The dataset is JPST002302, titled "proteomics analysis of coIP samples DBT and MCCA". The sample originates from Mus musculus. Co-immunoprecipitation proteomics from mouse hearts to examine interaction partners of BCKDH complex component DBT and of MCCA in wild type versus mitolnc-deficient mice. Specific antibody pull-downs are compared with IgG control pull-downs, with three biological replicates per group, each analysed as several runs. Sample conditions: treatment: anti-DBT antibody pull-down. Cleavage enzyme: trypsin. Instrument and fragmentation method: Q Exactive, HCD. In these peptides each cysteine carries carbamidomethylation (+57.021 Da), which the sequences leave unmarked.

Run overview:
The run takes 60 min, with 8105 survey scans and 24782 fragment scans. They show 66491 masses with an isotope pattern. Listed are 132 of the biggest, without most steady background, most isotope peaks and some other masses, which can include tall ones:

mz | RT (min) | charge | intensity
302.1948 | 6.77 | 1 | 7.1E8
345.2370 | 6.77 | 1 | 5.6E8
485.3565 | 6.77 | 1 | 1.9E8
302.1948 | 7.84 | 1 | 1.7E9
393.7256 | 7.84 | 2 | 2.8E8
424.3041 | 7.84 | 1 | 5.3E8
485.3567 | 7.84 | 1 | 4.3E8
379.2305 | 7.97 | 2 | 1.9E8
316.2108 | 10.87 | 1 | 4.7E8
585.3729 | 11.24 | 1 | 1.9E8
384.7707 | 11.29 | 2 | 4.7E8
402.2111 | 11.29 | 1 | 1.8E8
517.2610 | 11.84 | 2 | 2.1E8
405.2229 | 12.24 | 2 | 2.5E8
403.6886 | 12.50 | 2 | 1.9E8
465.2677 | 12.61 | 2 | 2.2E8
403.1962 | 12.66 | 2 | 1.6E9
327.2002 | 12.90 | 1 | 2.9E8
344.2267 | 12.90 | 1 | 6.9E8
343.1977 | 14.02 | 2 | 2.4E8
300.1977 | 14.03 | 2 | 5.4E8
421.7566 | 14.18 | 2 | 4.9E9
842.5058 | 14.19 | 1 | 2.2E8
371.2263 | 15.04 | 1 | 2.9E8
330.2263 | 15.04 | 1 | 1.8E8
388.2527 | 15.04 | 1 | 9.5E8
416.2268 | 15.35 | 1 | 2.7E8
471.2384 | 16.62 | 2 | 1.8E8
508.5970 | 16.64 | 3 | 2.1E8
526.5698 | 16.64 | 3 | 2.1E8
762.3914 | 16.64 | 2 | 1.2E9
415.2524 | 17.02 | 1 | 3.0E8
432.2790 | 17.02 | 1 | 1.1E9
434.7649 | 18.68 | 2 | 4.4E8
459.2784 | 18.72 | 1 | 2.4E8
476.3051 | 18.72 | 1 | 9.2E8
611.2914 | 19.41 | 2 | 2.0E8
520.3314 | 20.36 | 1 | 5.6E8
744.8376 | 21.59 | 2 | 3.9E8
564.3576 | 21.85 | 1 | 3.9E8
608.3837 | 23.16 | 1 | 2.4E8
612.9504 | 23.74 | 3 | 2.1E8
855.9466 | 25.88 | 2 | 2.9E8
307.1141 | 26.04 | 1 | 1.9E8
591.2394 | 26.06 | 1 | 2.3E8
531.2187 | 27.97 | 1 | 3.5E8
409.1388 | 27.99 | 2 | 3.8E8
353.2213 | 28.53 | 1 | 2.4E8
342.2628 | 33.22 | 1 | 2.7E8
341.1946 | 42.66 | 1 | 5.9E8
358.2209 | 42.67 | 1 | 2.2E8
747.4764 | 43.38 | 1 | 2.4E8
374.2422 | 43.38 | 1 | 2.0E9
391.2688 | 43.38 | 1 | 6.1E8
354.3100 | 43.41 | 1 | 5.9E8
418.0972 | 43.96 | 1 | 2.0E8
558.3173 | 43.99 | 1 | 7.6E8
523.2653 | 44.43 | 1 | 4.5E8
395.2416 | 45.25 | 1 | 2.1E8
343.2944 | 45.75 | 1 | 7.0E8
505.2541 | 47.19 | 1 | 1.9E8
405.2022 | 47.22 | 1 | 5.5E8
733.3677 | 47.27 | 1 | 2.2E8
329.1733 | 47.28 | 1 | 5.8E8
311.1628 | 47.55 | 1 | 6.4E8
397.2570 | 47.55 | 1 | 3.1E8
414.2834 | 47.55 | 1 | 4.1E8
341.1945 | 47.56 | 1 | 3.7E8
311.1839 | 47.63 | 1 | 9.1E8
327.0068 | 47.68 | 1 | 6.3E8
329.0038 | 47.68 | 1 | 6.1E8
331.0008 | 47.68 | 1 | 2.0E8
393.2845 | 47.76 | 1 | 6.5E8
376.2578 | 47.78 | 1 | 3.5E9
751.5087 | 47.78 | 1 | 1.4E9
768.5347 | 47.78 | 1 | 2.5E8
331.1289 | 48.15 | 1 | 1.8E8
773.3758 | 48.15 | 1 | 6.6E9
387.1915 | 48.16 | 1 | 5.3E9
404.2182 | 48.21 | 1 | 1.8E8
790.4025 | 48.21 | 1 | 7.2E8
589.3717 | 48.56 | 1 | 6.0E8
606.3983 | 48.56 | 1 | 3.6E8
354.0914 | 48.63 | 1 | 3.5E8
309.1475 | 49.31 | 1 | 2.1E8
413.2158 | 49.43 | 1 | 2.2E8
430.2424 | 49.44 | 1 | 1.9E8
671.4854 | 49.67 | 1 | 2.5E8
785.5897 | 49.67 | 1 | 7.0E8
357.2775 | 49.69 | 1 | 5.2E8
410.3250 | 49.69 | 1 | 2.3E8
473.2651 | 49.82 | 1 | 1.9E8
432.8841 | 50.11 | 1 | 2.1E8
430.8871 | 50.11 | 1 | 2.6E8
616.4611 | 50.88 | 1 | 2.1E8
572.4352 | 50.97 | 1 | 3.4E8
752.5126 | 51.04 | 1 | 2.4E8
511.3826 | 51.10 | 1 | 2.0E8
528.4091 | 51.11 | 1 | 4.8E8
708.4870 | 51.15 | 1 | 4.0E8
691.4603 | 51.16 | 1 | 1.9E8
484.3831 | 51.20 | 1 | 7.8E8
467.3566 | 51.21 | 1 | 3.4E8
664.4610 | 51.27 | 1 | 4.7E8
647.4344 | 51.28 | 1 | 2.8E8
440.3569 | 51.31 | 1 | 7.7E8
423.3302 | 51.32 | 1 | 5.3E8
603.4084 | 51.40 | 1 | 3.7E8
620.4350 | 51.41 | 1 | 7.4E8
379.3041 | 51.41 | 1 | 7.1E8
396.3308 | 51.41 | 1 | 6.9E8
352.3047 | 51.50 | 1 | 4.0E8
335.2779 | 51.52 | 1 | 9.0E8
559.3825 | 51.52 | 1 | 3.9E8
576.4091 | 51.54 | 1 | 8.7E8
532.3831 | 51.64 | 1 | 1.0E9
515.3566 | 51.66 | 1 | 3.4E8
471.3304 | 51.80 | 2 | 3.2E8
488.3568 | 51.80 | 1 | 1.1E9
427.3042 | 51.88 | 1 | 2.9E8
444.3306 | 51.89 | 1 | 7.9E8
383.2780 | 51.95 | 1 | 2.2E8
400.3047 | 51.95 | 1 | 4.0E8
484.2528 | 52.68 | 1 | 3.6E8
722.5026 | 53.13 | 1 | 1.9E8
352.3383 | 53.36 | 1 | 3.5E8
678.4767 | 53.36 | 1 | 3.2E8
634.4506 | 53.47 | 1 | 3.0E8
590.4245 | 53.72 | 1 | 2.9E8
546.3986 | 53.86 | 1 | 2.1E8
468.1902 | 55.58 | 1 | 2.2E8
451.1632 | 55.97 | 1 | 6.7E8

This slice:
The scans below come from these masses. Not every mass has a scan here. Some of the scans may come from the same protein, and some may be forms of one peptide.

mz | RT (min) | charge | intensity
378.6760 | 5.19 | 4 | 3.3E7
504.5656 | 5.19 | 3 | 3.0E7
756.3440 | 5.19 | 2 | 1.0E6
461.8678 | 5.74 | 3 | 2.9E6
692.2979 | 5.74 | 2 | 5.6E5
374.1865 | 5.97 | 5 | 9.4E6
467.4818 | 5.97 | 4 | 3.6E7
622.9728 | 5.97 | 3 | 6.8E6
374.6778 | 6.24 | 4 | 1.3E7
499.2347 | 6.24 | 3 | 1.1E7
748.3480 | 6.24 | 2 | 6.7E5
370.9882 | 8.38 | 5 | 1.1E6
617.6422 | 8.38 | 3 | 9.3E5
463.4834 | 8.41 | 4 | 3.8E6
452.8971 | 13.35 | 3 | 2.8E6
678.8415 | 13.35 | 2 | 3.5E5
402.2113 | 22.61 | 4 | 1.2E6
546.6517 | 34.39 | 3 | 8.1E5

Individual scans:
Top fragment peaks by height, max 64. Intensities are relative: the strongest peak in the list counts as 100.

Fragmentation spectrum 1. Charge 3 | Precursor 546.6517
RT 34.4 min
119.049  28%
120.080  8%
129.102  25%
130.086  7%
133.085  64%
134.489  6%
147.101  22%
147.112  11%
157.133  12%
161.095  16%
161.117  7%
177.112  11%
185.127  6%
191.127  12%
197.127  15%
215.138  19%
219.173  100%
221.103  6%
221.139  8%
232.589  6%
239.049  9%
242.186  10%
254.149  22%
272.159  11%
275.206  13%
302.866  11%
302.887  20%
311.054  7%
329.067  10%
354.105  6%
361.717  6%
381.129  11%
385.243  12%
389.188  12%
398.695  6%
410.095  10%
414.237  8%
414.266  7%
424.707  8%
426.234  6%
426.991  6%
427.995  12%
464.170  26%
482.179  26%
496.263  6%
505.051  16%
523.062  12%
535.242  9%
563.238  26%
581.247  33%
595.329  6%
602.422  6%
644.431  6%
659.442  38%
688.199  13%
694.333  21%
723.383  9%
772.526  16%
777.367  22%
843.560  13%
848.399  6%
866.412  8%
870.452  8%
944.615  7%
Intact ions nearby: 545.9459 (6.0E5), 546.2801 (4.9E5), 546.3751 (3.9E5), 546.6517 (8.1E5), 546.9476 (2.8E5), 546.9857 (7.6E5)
Labelled peaks:
m/z 147.112: y1 +K
m/z 275.206: y2 +K
m/z 602.422: y5 +TIL
m/z 659.442: y6 +G
m/z 772.526: y7 +L
m/z 843.560: y8 +A
m/z 944.615: y9 +T
m/z 221.103: b2 +(+26)-HG
m/z 381.129: b3 +C
m/z 482.179: b4 +T
m/z 581.247: b5 +V
m/z 694.333: b6 +L
m/z 866.412: b8 +TA
m/z 129.102: y1-H2O
m/z 130.086: y1-NH3
m/z 464.170: b4-H2O
m/z 232.589: b4-H2O++
m/z 563.238: b5-H2O
m/z 777.367: b7-H2O
m/z 389.188: b7-H2O++
m/z 848.399: b8-H2O
m/z 424.707: b8-H2O++
m/z 254.149: internal LGT-H2O
m/z 272.159: internal LGT
m/z 385.243: internal VLTA
Putative IDs:
#1 (+26)-HGCTVLTALGTILKK (80%)
#2 other (20%)
Protein: Myoglobin (Mb, P04247), if the peptide is right

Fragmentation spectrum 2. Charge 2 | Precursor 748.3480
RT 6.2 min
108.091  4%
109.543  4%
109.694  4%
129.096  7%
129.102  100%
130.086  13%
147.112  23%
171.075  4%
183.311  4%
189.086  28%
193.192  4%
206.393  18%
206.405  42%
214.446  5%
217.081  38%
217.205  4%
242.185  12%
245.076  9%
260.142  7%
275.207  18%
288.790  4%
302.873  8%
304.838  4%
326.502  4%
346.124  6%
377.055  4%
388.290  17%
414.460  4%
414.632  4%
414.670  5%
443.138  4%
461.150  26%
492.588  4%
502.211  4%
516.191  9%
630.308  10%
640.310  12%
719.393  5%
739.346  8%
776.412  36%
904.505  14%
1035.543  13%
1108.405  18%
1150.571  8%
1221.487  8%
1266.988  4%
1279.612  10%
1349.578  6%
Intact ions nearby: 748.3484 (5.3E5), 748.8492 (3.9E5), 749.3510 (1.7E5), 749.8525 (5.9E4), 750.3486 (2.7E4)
Labelled peaks:
m/z 147.112: y1 +K
m/z 275.207: y2 +K
m/z 388.290: y3 +L
m/z 719.393: y6 +SED
m/z 776.412: y7 +G
m/z 904.505: y8 +K
m/z 1035.543: y9 +M
m/z 1150.571: y10 +D
m/z 1279.612: y11 +E
m/z 640.310: y11++
m/z 217.081: b2 +SE
m/z 346.124: b3 +E
m/z 461.150: b4 +D
m/z 1108.405: b10
m/z 1221.487: b11 +L
m/z 1349.578: b12 +K
m/z 129.102: y1-H2O
m/z 130.086: y1-NH3
m/z 443.138: b4-H2O
m/z 189.086: a2
m/z 739.346: p-H2O++
m/z 242.185: internal LK
m/z 245.076: internal ED
m/z 260.142: internal MK
Putative IDs:
#1 SEEDMKGSEDLKK (99%)
Protein: Myoglobin (Mb, P04247)

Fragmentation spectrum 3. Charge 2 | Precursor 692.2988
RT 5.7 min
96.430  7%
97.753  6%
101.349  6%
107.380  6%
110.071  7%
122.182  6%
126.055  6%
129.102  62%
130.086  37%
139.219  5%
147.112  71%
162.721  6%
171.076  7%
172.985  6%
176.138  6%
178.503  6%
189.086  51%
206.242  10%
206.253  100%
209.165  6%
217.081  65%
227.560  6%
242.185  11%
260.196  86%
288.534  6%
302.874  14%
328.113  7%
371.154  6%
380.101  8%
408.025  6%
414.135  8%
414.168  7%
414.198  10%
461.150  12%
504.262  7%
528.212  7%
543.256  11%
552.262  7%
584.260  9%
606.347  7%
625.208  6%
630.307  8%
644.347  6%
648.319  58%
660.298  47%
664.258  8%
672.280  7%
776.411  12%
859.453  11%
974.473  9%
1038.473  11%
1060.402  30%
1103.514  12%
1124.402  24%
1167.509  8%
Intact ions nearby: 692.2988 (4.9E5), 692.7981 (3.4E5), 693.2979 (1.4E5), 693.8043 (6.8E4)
Relative to scan 2, the neutral mass is about 112.10 Da lighter. Recurring here: scan 2's b2, b4 and y1. Shifted by that mass, divided by the ion's charge: scan 2's y10 to 1038.473 (y9 here), y11 to 1167.509 (y10 here), y11++ to 584.260 (y10++ here).
Labelled peaks:
m/z 147.112: y1 +K
m/z 260.196: y2 +L
m/z 504.262: y4 +ED
m/z 648.319: y6 +GS
m/z 776.411: y7 +K
m/z 1038.473: y9 +DM(ox)
m/z 1167.509: y10 +E
m/z 584.260: y10++
m/z 217.081: b2 +SE
m/z 461.150: b4 +ED
m/z 1124.402: b10
m/z 129.102: y1-H2O
m/z 130.086: y1-NH3
m/z 242.185: y2-H2O
m/z 630.307: y6-H2O
m/z 859.453: y8-CH4SO
m/z 974.473: y9-CH4SO
m/z 1103.514: y10-CH4SO
m/z 552.262: y10-CH4SO++
m/z 328.113: b3-H2O
m/z 672.280: b6-CH4SO
m/z 1060.402: b10-CH4SO
m/z 189.086: a2
m/z 660.298: p-CH4SO++
Putative IDs:
#1 SEEDM(ox)KGSEDLK (99%)
Protein: Myoglobin (Mb, P04247)

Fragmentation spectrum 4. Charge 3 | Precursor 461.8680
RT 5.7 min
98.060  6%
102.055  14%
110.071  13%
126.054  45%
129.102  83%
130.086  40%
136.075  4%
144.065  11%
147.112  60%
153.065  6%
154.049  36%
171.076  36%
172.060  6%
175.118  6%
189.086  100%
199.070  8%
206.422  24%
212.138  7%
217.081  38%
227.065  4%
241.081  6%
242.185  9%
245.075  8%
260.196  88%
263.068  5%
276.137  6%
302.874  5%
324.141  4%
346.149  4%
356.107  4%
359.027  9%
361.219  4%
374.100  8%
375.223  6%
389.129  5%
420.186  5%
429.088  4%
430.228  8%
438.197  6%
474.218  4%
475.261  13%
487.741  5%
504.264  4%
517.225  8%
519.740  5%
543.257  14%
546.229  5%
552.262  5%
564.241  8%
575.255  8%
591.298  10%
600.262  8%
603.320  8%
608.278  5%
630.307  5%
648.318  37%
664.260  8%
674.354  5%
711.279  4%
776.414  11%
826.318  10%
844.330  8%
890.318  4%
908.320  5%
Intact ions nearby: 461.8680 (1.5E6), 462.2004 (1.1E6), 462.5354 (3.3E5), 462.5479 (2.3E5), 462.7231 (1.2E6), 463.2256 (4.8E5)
The same neutral mass as scan 3, in a different charge state and at about the same time. The peaks in common include that scan's b2, y1, y2, y4, y6 and y7.
Labelled peaks:
m/z 147.112: y1 +K
m/z 260.196: y2 +L
m/z 375.223: y3 +D
m/z 504.264: y4 +E
m/z 591.298: y5 +S
m/z 648.318: y6 +G
m/z 776.414: y7 +K
m/z 519.740: y9++ +DM(ox)
m/z 217.081: b2 +SE
m/z 129.102: y1-H2O
m/z 130.086: y1-NH3
m/z 242.185: y2-H2O
m/z 630.307: y6-H2O
m/z 487.741: y9-CH4SO++
m/z 575.255: y10-H2O++
m/z 199.070: b2-H2O
m/z 189.086: a2
m/z 227.065: internal ED-H2O
m/z 245.075: internal ED
m/z 263.068: internal DM(ox)
m/z 276.137: internal M(ox)K
m/z 389.129: internal GSED
m/z 102.055: E immonium
Putative IDs:
#1 SEEDM(ox)KGSEDLK (99%)
Protein: Myoglobin (Mb, P04247)

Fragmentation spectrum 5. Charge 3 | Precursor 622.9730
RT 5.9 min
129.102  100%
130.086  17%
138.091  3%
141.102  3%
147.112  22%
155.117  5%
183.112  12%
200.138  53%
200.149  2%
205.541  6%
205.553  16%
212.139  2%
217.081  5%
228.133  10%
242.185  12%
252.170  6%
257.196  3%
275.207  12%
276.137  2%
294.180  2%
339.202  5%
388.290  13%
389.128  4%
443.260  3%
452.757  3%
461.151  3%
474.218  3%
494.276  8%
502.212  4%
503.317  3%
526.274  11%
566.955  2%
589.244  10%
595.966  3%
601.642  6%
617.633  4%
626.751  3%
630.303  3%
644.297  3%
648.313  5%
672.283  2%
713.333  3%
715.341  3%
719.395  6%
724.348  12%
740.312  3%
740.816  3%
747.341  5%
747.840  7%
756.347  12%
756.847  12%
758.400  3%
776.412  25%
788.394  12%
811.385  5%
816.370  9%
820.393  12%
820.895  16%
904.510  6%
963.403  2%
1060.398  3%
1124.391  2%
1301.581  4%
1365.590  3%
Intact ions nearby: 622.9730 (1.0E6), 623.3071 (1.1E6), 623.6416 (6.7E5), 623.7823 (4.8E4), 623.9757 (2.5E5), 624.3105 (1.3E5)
Compared with scan 2, the neutral mass is about 371.22 Da heavier. Shared peaks include scan 2's y1, y2, y3, y6, y7 and y8.
Labelled peaks:
m/z 147.112: y1 +K
m/z 275.207: y2 +K
m/z 388.290: y3 +L
m/z 503.317: y4 +D
m/z 719.395: y6 +SE
m/z 776.412: y7 +G
m/z 904.510: y8 +K
m/z 452.757: y8++
m/z 526.274: y9++ +M(ox)
m/z 648.313: y11++ +ED
m/z 756.347: y13++ +SE
m/z 820.393: y14++ +K
m/z 228.133: b2 +NL
m/z 443.260: b4 +KS
m/z 816.370: b7 +EED
m/z 963.403: b8 +M(ox)
m/z 740.312: b13++
m/z 129.102: y1-H2O
m/z 130.086: y1-NH3
m/z 257.196: y2-H2O
m/z 758.400: y7-H2O
m/z 494.276: y9-CH4SO++
m/z 724.348: y13-CH4SO++
m/z 747.341: y13-H2O++
m/z 788.394: y14-CH4SO++
m/z 811.385: y14-H2O++
m/z 339.202: b3-NH3
m/z 200.138: a2
m/z 601.642: p-CH4SO+++
m/z 217.081: internal SE
m/z 242.185: internal LK
m/z 276.137: internal M(ox)K
m/z 389.128: internal GSED
m/z 461.151: internal SEED
m/z 474.218: internal KSEE
m/z 740.816: b13++ isotope
m/z 747.840: y13-H2O++ isotope
m/z 756.847: y13++ isotope
m/z 820.895: y14++ isotope
Putative IDs:
#1 NLKSEEDM(ox)KGSEDLKK (99%)
Protein: Myoglobin (Mb, P04247)

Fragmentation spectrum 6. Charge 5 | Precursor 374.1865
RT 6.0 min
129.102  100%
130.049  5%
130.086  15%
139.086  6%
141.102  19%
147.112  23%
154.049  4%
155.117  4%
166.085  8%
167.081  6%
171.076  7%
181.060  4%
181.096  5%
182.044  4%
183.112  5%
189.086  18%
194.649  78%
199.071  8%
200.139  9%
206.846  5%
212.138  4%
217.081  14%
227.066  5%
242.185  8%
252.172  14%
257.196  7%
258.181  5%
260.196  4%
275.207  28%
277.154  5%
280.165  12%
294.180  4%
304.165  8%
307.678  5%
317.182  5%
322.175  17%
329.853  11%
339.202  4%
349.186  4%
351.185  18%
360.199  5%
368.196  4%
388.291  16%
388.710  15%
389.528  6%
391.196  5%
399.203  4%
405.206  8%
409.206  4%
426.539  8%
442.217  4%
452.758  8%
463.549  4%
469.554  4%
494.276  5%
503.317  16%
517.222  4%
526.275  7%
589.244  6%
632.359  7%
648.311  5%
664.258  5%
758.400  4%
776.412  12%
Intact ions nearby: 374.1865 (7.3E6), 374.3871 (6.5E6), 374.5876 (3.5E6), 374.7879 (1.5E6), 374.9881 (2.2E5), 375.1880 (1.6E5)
Same neutral mass as scan 5, at another charge and at about the same time. Recurring here: that scan's y1, y2, y3, y4, y7, y8++, y9++ and y11++.
Labelled peaks:
m/z 147.112: y1 +K
m/z 275.207: y2 +K
m/z 388.291: y3 +L
m/z 194.649: y3++
m/z 503.317: y4 +D
m/z 632.359: y5 +E
m/z 360.199: y6++ +S
m/z 776.412: y7 +G
m/z 388.710: y7++
m/z 452.758: y8++ +K
m/z 526.275: y9++ +M(ox)
m/z 351.185: y9+++
m/z 389.528: y10+++ +D
m/z 648.311: y11++ +E
m/z 129.102: y1-H2O
m/z 130.086: y1-NH3
m/z 257.196: y2-H2O
m/z 258.181: y2-NH3
m/z 307.678: y5-H2O++
m/z 758.400: y7-H2O
m/z 494.276: y9-CH4SO++
m/z 339.202: b3-NH3
m/z 200.139: a2
m/z 189.086: internal SE-CO
m/z 199.071: internal SE-H2O
m/z 217.081: internal SE
m/z 242.185: internal LK
Putative IDs:
#1 NLKSEEDM(ox)KGSEDLKK (99%)
Protein: Myoglobin (Mb, P04247)

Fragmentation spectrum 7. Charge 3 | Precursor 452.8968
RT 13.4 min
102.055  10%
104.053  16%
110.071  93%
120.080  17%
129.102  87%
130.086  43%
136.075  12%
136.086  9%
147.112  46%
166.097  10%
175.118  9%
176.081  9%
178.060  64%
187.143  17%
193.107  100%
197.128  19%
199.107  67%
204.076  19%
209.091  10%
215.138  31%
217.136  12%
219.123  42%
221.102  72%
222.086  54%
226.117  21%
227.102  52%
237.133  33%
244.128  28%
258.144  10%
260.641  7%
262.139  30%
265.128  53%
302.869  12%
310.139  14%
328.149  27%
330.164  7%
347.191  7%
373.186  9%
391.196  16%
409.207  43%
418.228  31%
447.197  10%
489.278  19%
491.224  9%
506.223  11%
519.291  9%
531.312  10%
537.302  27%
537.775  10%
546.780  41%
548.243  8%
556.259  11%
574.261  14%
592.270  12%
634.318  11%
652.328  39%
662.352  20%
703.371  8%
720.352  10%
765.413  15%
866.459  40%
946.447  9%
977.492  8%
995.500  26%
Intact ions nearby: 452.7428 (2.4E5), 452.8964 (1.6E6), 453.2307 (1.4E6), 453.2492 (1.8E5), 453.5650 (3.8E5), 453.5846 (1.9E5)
Labelled peaks:
m/z 147.112: y1 +K
m/z 262.139: y2 +D
m/z 409.207: y3 +F
m/z 537.302: y4 +K
m/z 652.328: y5 +D
m/z 765.413: y6 +L
m/z 866.459: y7 +T
m/z 995.500: y8 +E
m/z 546.780: y9++ +P
m/z 265.128: b2 +(+26)-TH
m/z 491.224: b4 +PE
m/z 592.270: b5 +T
m/z 129.102: y1-H2O
m/z 130.086: y1-NH3
m/z 244.128: y2-H2O
m/z 391.196: y3-H2O
m/z 519.291: y4-H2O
m/z 260.641: y4-NH3++
m/z 634.318: y5-H2O
m/z 977.492: y8-H2O
m/z 537.775: y9-H2O++
m/z 574.261: b5-H2O
m/z 237.133: a2
m/z 187.143: internal TL-CO
m/z 197.128: internal TL-H2O
m/z 199.107: internal PE-CO
m/z 209.091: internal PE-H2O
m/z 215.138: internal TL
m/z 227.102: internal PE
m/z 310.139: internal PET-H2O
m/z 328.149: internal PET
m/z 330.164: internal TLD
m/z 506.223: internal DKFD
m/z 556.259: internal PETLD
m/z 102.055: E immonium
m/z 110.071: H immonium
m/z 120.080: F immonium
Putative IDs:
#1 (+26)-THPETLDKFDK (85%)
#2 other (15%)
Protein: Myoglobin (Mb, P04247)

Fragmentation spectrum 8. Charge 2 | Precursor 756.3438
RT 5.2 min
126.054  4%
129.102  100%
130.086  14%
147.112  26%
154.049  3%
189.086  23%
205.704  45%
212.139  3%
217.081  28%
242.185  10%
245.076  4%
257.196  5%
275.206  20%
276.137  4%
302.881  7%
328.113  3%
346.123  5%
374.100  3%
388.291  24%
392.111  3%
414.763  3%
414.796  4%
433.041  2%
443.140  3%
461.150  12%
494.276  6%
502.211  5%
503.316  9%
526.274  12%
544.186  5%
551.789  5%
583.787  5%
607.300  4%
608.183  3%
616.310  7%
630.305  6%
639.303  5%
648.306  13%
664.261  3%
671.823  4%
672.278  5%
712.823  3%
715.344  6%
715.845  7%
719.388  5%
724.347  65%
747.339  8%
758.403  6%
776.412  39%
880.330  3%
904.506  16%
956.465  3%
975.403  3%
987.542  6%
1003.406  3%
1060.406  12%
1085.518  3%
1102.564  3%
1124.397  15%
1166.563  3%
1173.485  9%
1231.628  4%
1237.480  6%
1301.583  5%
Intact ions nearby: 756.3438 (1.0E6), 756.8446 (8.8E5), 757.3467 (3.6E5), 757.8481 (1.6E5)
Compared with scan 2, the neutral mass is about 15.99 Da heavier. Recurring here: scan 2's b3, b4, y1, y2, y3, y6, y7 and y8. Shifted by that mass, divided by the ion's charge: scan 2's b10 to 1124.397, b11 to 1237.480, y10 to 1166.563, y11++ to 648.306.
Labelled peaks:
m/z 147.112: y1 +K
m/z 275.206: y2 +K
m/z 388.291: y3 +L
m/z 503.316: y4 +D
m/z 719.388: y6 +SE
m/z 776.412: y7 +G
m/z 904.506: y8 +K
m/z 526.274: y9++ +M(ox)
m/z 1166.563: y10 +D
m/z 583.787: y10++
m/z 648.306: y11++ +E
m/z 712.823: y12++ +E
m/z 217.081: b2 +SE
m/z 346.123: b3 +E
m/z 461.150: b4 +D
m/z 608.183: b5 +M(ox)
m/z 880.330: b8 +KGS
m/z 1124.397: b10 +ED
m/z 1237.480: b11 +L
m/z 129.102: y1-H2O
m/z 130.086: y1-NH3
m/z 257.196: y2-H2O
m/z 758.403: y7-H2O
m/z 987.542: y9-CH4SO
m/z 494.276: y9-CH4SO++
m/z 1102.564: y10-CH4SO
m/z 551.789: y10-CH4SO++
m/z 616.310: y11-CH4SO++
m/z 639.303: y11-H2O++
m/z 328.113: b3-H2O
m/z 443.140: b4-H2O
m/z 544.186: b5-CH4SO
m/z 672.278: b6-CH4SO
m/z 1060.406: b10-CH4SO
m/z 1173.485: b11-CH4SO
m/z 1301.583: b12-CH4SO
m/z 189.086: a2
m/z 724.347: p-CH4SO++
m/z 747.339: p-H2O++
m/z 242.185: internal LK
m/z 245.076: internal ED
m/z 276.137: internal M(ox)K
m/z 374.100: internal EDM(ox)-H2O
m/z 392.111: internal EDM(ox)
Putative IDs:
#1 SEEDM(ox)KGSEDLKK (99%)
Protein: Myoglobin (Mb, P04247)

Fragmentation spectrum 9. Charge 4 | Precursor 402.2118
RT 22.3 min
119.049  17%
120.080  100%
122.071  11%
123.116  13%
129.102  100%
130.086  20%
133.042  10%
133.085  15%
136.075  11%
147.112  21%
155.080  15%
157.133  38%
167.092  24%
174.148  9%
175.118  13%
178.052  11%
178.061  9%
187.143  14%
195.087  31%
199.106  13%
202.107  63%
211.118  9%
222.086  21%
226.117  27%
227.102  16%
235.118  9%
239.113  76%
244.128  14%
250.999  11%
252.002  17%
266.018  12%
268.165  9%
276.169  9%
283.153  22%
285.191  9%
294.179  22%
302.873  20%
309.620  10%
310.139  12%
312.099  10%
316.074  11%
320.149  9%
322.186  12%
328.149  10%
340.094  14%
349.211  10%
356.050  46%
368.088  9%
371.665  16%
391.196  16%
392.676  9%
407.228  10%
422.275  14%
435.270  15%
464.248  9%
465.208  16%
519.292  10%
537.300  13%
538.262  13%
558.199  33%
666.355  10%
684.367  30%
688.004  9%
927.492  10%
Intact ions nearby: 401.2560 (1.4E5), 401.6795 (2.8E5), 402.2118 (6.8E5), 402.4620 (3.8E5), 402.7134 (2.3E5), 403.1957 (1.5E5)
Labelled peaks:
m/z 147.112: y1 +K
m/z 294.179: y2 +F
m/z 422.275: y3 +K
m/z 537.300: y4 +D
m/z 684.367: y5 +F
m/z 927.492: y7 +DK
m/z 464.248: y7++
m/z 239.113: b2 +TH
m/z 465.208: b4 +PE
m/z 129.102: y1-H2O
m/z 130.086: y1-NH3
m/z 276.169: y2-H2O
m/z 519.292: y4-H2O
m/z 666.355: y5-H2O
m/z 211.118: a2
m/z 310.139: internal PET-H2O
m/z 328.149: internal PET
m/z 391.196: internal DKF
m/z 538.262: internal FDKF
m/z 120.080: F immonium
Putative IDs:
#1 THPETLDKFDKFK (99%)
Protein: Myoglobin (Mb, P04247)

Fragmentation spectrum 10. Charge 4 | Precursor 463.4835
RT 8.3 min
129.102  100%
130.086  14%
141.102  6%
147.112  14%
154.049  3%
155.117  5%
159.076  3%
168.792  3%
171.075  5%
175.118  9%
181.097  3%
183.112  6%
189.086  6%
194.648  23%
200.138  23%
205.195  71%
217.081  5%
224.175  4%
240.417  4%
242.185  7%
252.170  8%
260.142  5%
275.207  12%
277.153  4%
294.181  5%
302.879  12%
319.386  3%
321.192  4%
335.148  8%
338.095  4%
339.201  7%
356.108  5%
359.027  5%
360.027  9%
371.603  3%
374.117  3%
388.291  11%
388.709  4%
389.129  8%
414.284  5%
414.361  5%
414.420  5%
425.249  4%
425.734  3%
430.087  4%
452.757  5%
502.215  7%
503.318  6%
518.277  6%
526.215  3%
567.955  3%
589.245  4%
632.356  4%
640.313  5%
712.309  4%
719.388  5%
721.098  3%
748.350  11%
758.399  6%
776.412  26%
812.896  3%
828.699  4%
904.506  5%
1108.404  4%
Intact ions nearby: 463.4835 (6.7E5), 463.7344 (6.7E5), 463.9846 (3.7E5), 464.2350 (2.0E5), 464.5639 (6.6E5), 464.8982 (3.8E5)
Against scan 6, the neutral mass is about 15.99 Da lighter. The peaks in common include scan 6's y2, y3, y3++, y4, y5, y7, y7++ and y8++. Shifted by that mass, divided by the ion's charge: that scan's y9++ to 518.277, y11++ to 640.313.
Labelled peaks:
m/z 147.112: y1 +K
m/z 275.207: y2 +K
m/z 388.291: y3 +L
m/z 194.648: y3++
m/z 503.318: y4 +D
m/z 632.356: y5 +E
m/z 719.388: y6 +S
m/z 776.412: y7 +G
m/z 388.709: y7++
m/z 904.506: y8 +K
m/z 452.757: y8++
m/z 518.277: y9++ +M
m/z 640.313: y11++ +ED
m/z 748.350: y13++ +SE
m/z 129.102: y1-H2O
m/z 130.086: y1-NH3
m/z 758.399: y7-H2O
m/z 339.201: b3-NH3
m/z 425.249: b4-H2O
m/z 200.138: a2
m/z 356.108: internal EED-H2O
m/z 374.117: internal EED
m/z 389.129: internal GSED
Putative IDs:
#1 NLKSEEDMKGSEDLKK (99%)
Protein: Myoglobin (Mb, P04247)

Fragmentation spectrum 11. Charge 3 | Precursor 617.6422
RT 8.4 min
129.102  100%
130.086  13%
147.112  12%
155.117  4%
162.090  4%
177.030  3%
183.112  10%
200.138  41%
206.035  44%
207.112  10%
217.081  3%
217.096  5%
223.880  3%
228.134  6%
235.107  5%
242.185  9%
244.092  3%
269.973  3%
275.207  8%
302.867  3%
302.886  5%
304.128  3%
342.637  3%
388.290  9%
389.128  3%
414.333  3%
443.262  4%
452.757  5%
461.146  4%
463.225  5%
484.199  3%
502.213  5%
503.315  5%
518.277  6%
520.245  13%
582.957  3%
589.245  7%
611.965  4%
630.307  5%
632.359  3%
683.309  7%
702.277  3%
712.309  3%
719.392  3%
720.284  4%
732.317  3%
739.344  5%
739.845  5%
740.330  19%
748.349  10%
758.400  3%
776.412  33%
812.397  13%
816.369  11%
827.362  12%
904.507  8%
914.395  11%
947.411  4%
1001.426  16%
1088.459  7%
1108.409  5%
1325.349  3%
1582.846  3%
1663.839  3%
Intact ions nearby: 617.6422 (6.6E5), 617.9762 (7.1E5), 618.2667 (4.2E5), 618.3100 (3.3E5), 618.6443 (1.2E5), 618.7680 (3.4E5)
Same neutral mass as scan 10, at another charge and at about the same time. The peaks in common include that scan's y4, y5, y6, y7, y8, y8++, y9++ and y13++.
Labelled peaks:
m/z 147.112: y1 +K
m/z 275.207: y2 +K
m/z 388.290: y3 +L
m/z 503.315: y4 +D
m/z 632.359: y5 +E
m/z 719.392: y6 +S
m/z 776.412: y7 +G
m/z 904.507: y8 +K
m/z 452.757: y8++
m/z 518.277: y9++ +M
m/z 748.349: y13++
m/z 812.397: y14++ +K
m/z 228.134: b2 +NL
m/z 443.262: b4 +KS
m/z 816.369: b7 +EED
m/z 947.411: b8 +M
m/z 732.317: b13++
m/z 129.102: y1-H2O
m/z 130.086: y1-NH3
m/z 758.400: y7-H2O
m/z 739.344: y13-H2O++
m/z 200.138: a2
m/z 611.965: p-NH3+++
m/z 389.128: internal GSED
m/z 461.146: internal SEED
m/z 739.845: y13-H2O++ isotope
Putative IDs:
#1 NLKSEEDMKGSEDLKK (99%)
Protein: Myoglobin (Mb, P04247)
Looks chimeric with: FSSSSGYGGGSSR, charge 2, m/z 618.27; its peaks: b2 235.107, y5 463.225, y6 520.245, y7 683.309, y8 740.330, y9 827.362, y10 914.395, y11 1001.426, y12 1088.459

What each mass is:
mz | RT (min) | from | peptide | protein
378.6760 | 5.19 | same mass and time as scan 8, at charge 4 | SEEDM(ox)KGSEDLKK | Mb
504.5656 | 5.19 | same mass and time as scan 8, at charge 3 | SEEDM(ox)KGSEDLKK | Mb
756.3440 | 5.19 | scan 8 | SEEDM(ox)KGSEDLKK | Mb
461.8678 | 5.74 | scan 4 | SEEDM(ox)KGSEDLK | Mb
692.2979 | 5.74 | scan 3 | SEEDM(ox)KGSEDLK | Mb
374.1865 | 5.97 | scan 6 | NLKSEEDM(ox)KGSEDLKK | Mb
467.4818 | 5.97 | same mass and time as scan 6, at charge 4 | NLKSEEDM(ox)KGSEDLKK | Mb
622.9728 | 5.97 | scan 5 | NLKSEEDM(ox)KGSEDLKK | Mb
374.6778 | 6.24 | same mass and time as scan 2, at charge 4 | SEEDMKGSEDLKK | Mb
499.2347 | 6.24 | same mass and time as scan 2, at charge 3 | SEEDMKGSEDLKK | Mb
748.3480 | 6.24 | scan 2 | SEEDMKGSEDLKK | Mb
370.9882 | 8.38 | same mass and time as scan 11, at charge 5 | NLKSEEDMKGSEDLKK | Mb
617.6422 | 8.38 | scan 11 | NLKSEEDMKGSEDLKK | Mb
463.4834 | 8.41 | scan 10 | NLKSEEDMKGSEDLKK | Mb
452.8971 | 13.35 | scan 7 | (+26)-THPETLDKFDK | Mb
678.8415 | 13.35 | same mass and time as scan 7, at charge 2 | (+26)-THPETLDKFDK | Mb
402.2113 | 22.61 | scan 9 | THPETLDKFDKFK | Mb
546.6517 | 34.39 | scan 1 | (+26)-HGCTVLTALGTILKK (uncertain) | Mb, if the peptide is right

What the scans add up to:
- Scans 2, 3, 4, 5, 6, 7, 8, 9, 10 and 11: 5 peptides of Myoglobin (Mb, P04247). These scans cover residues 36-64 of its 154 residues. Scan 1 may belong here too.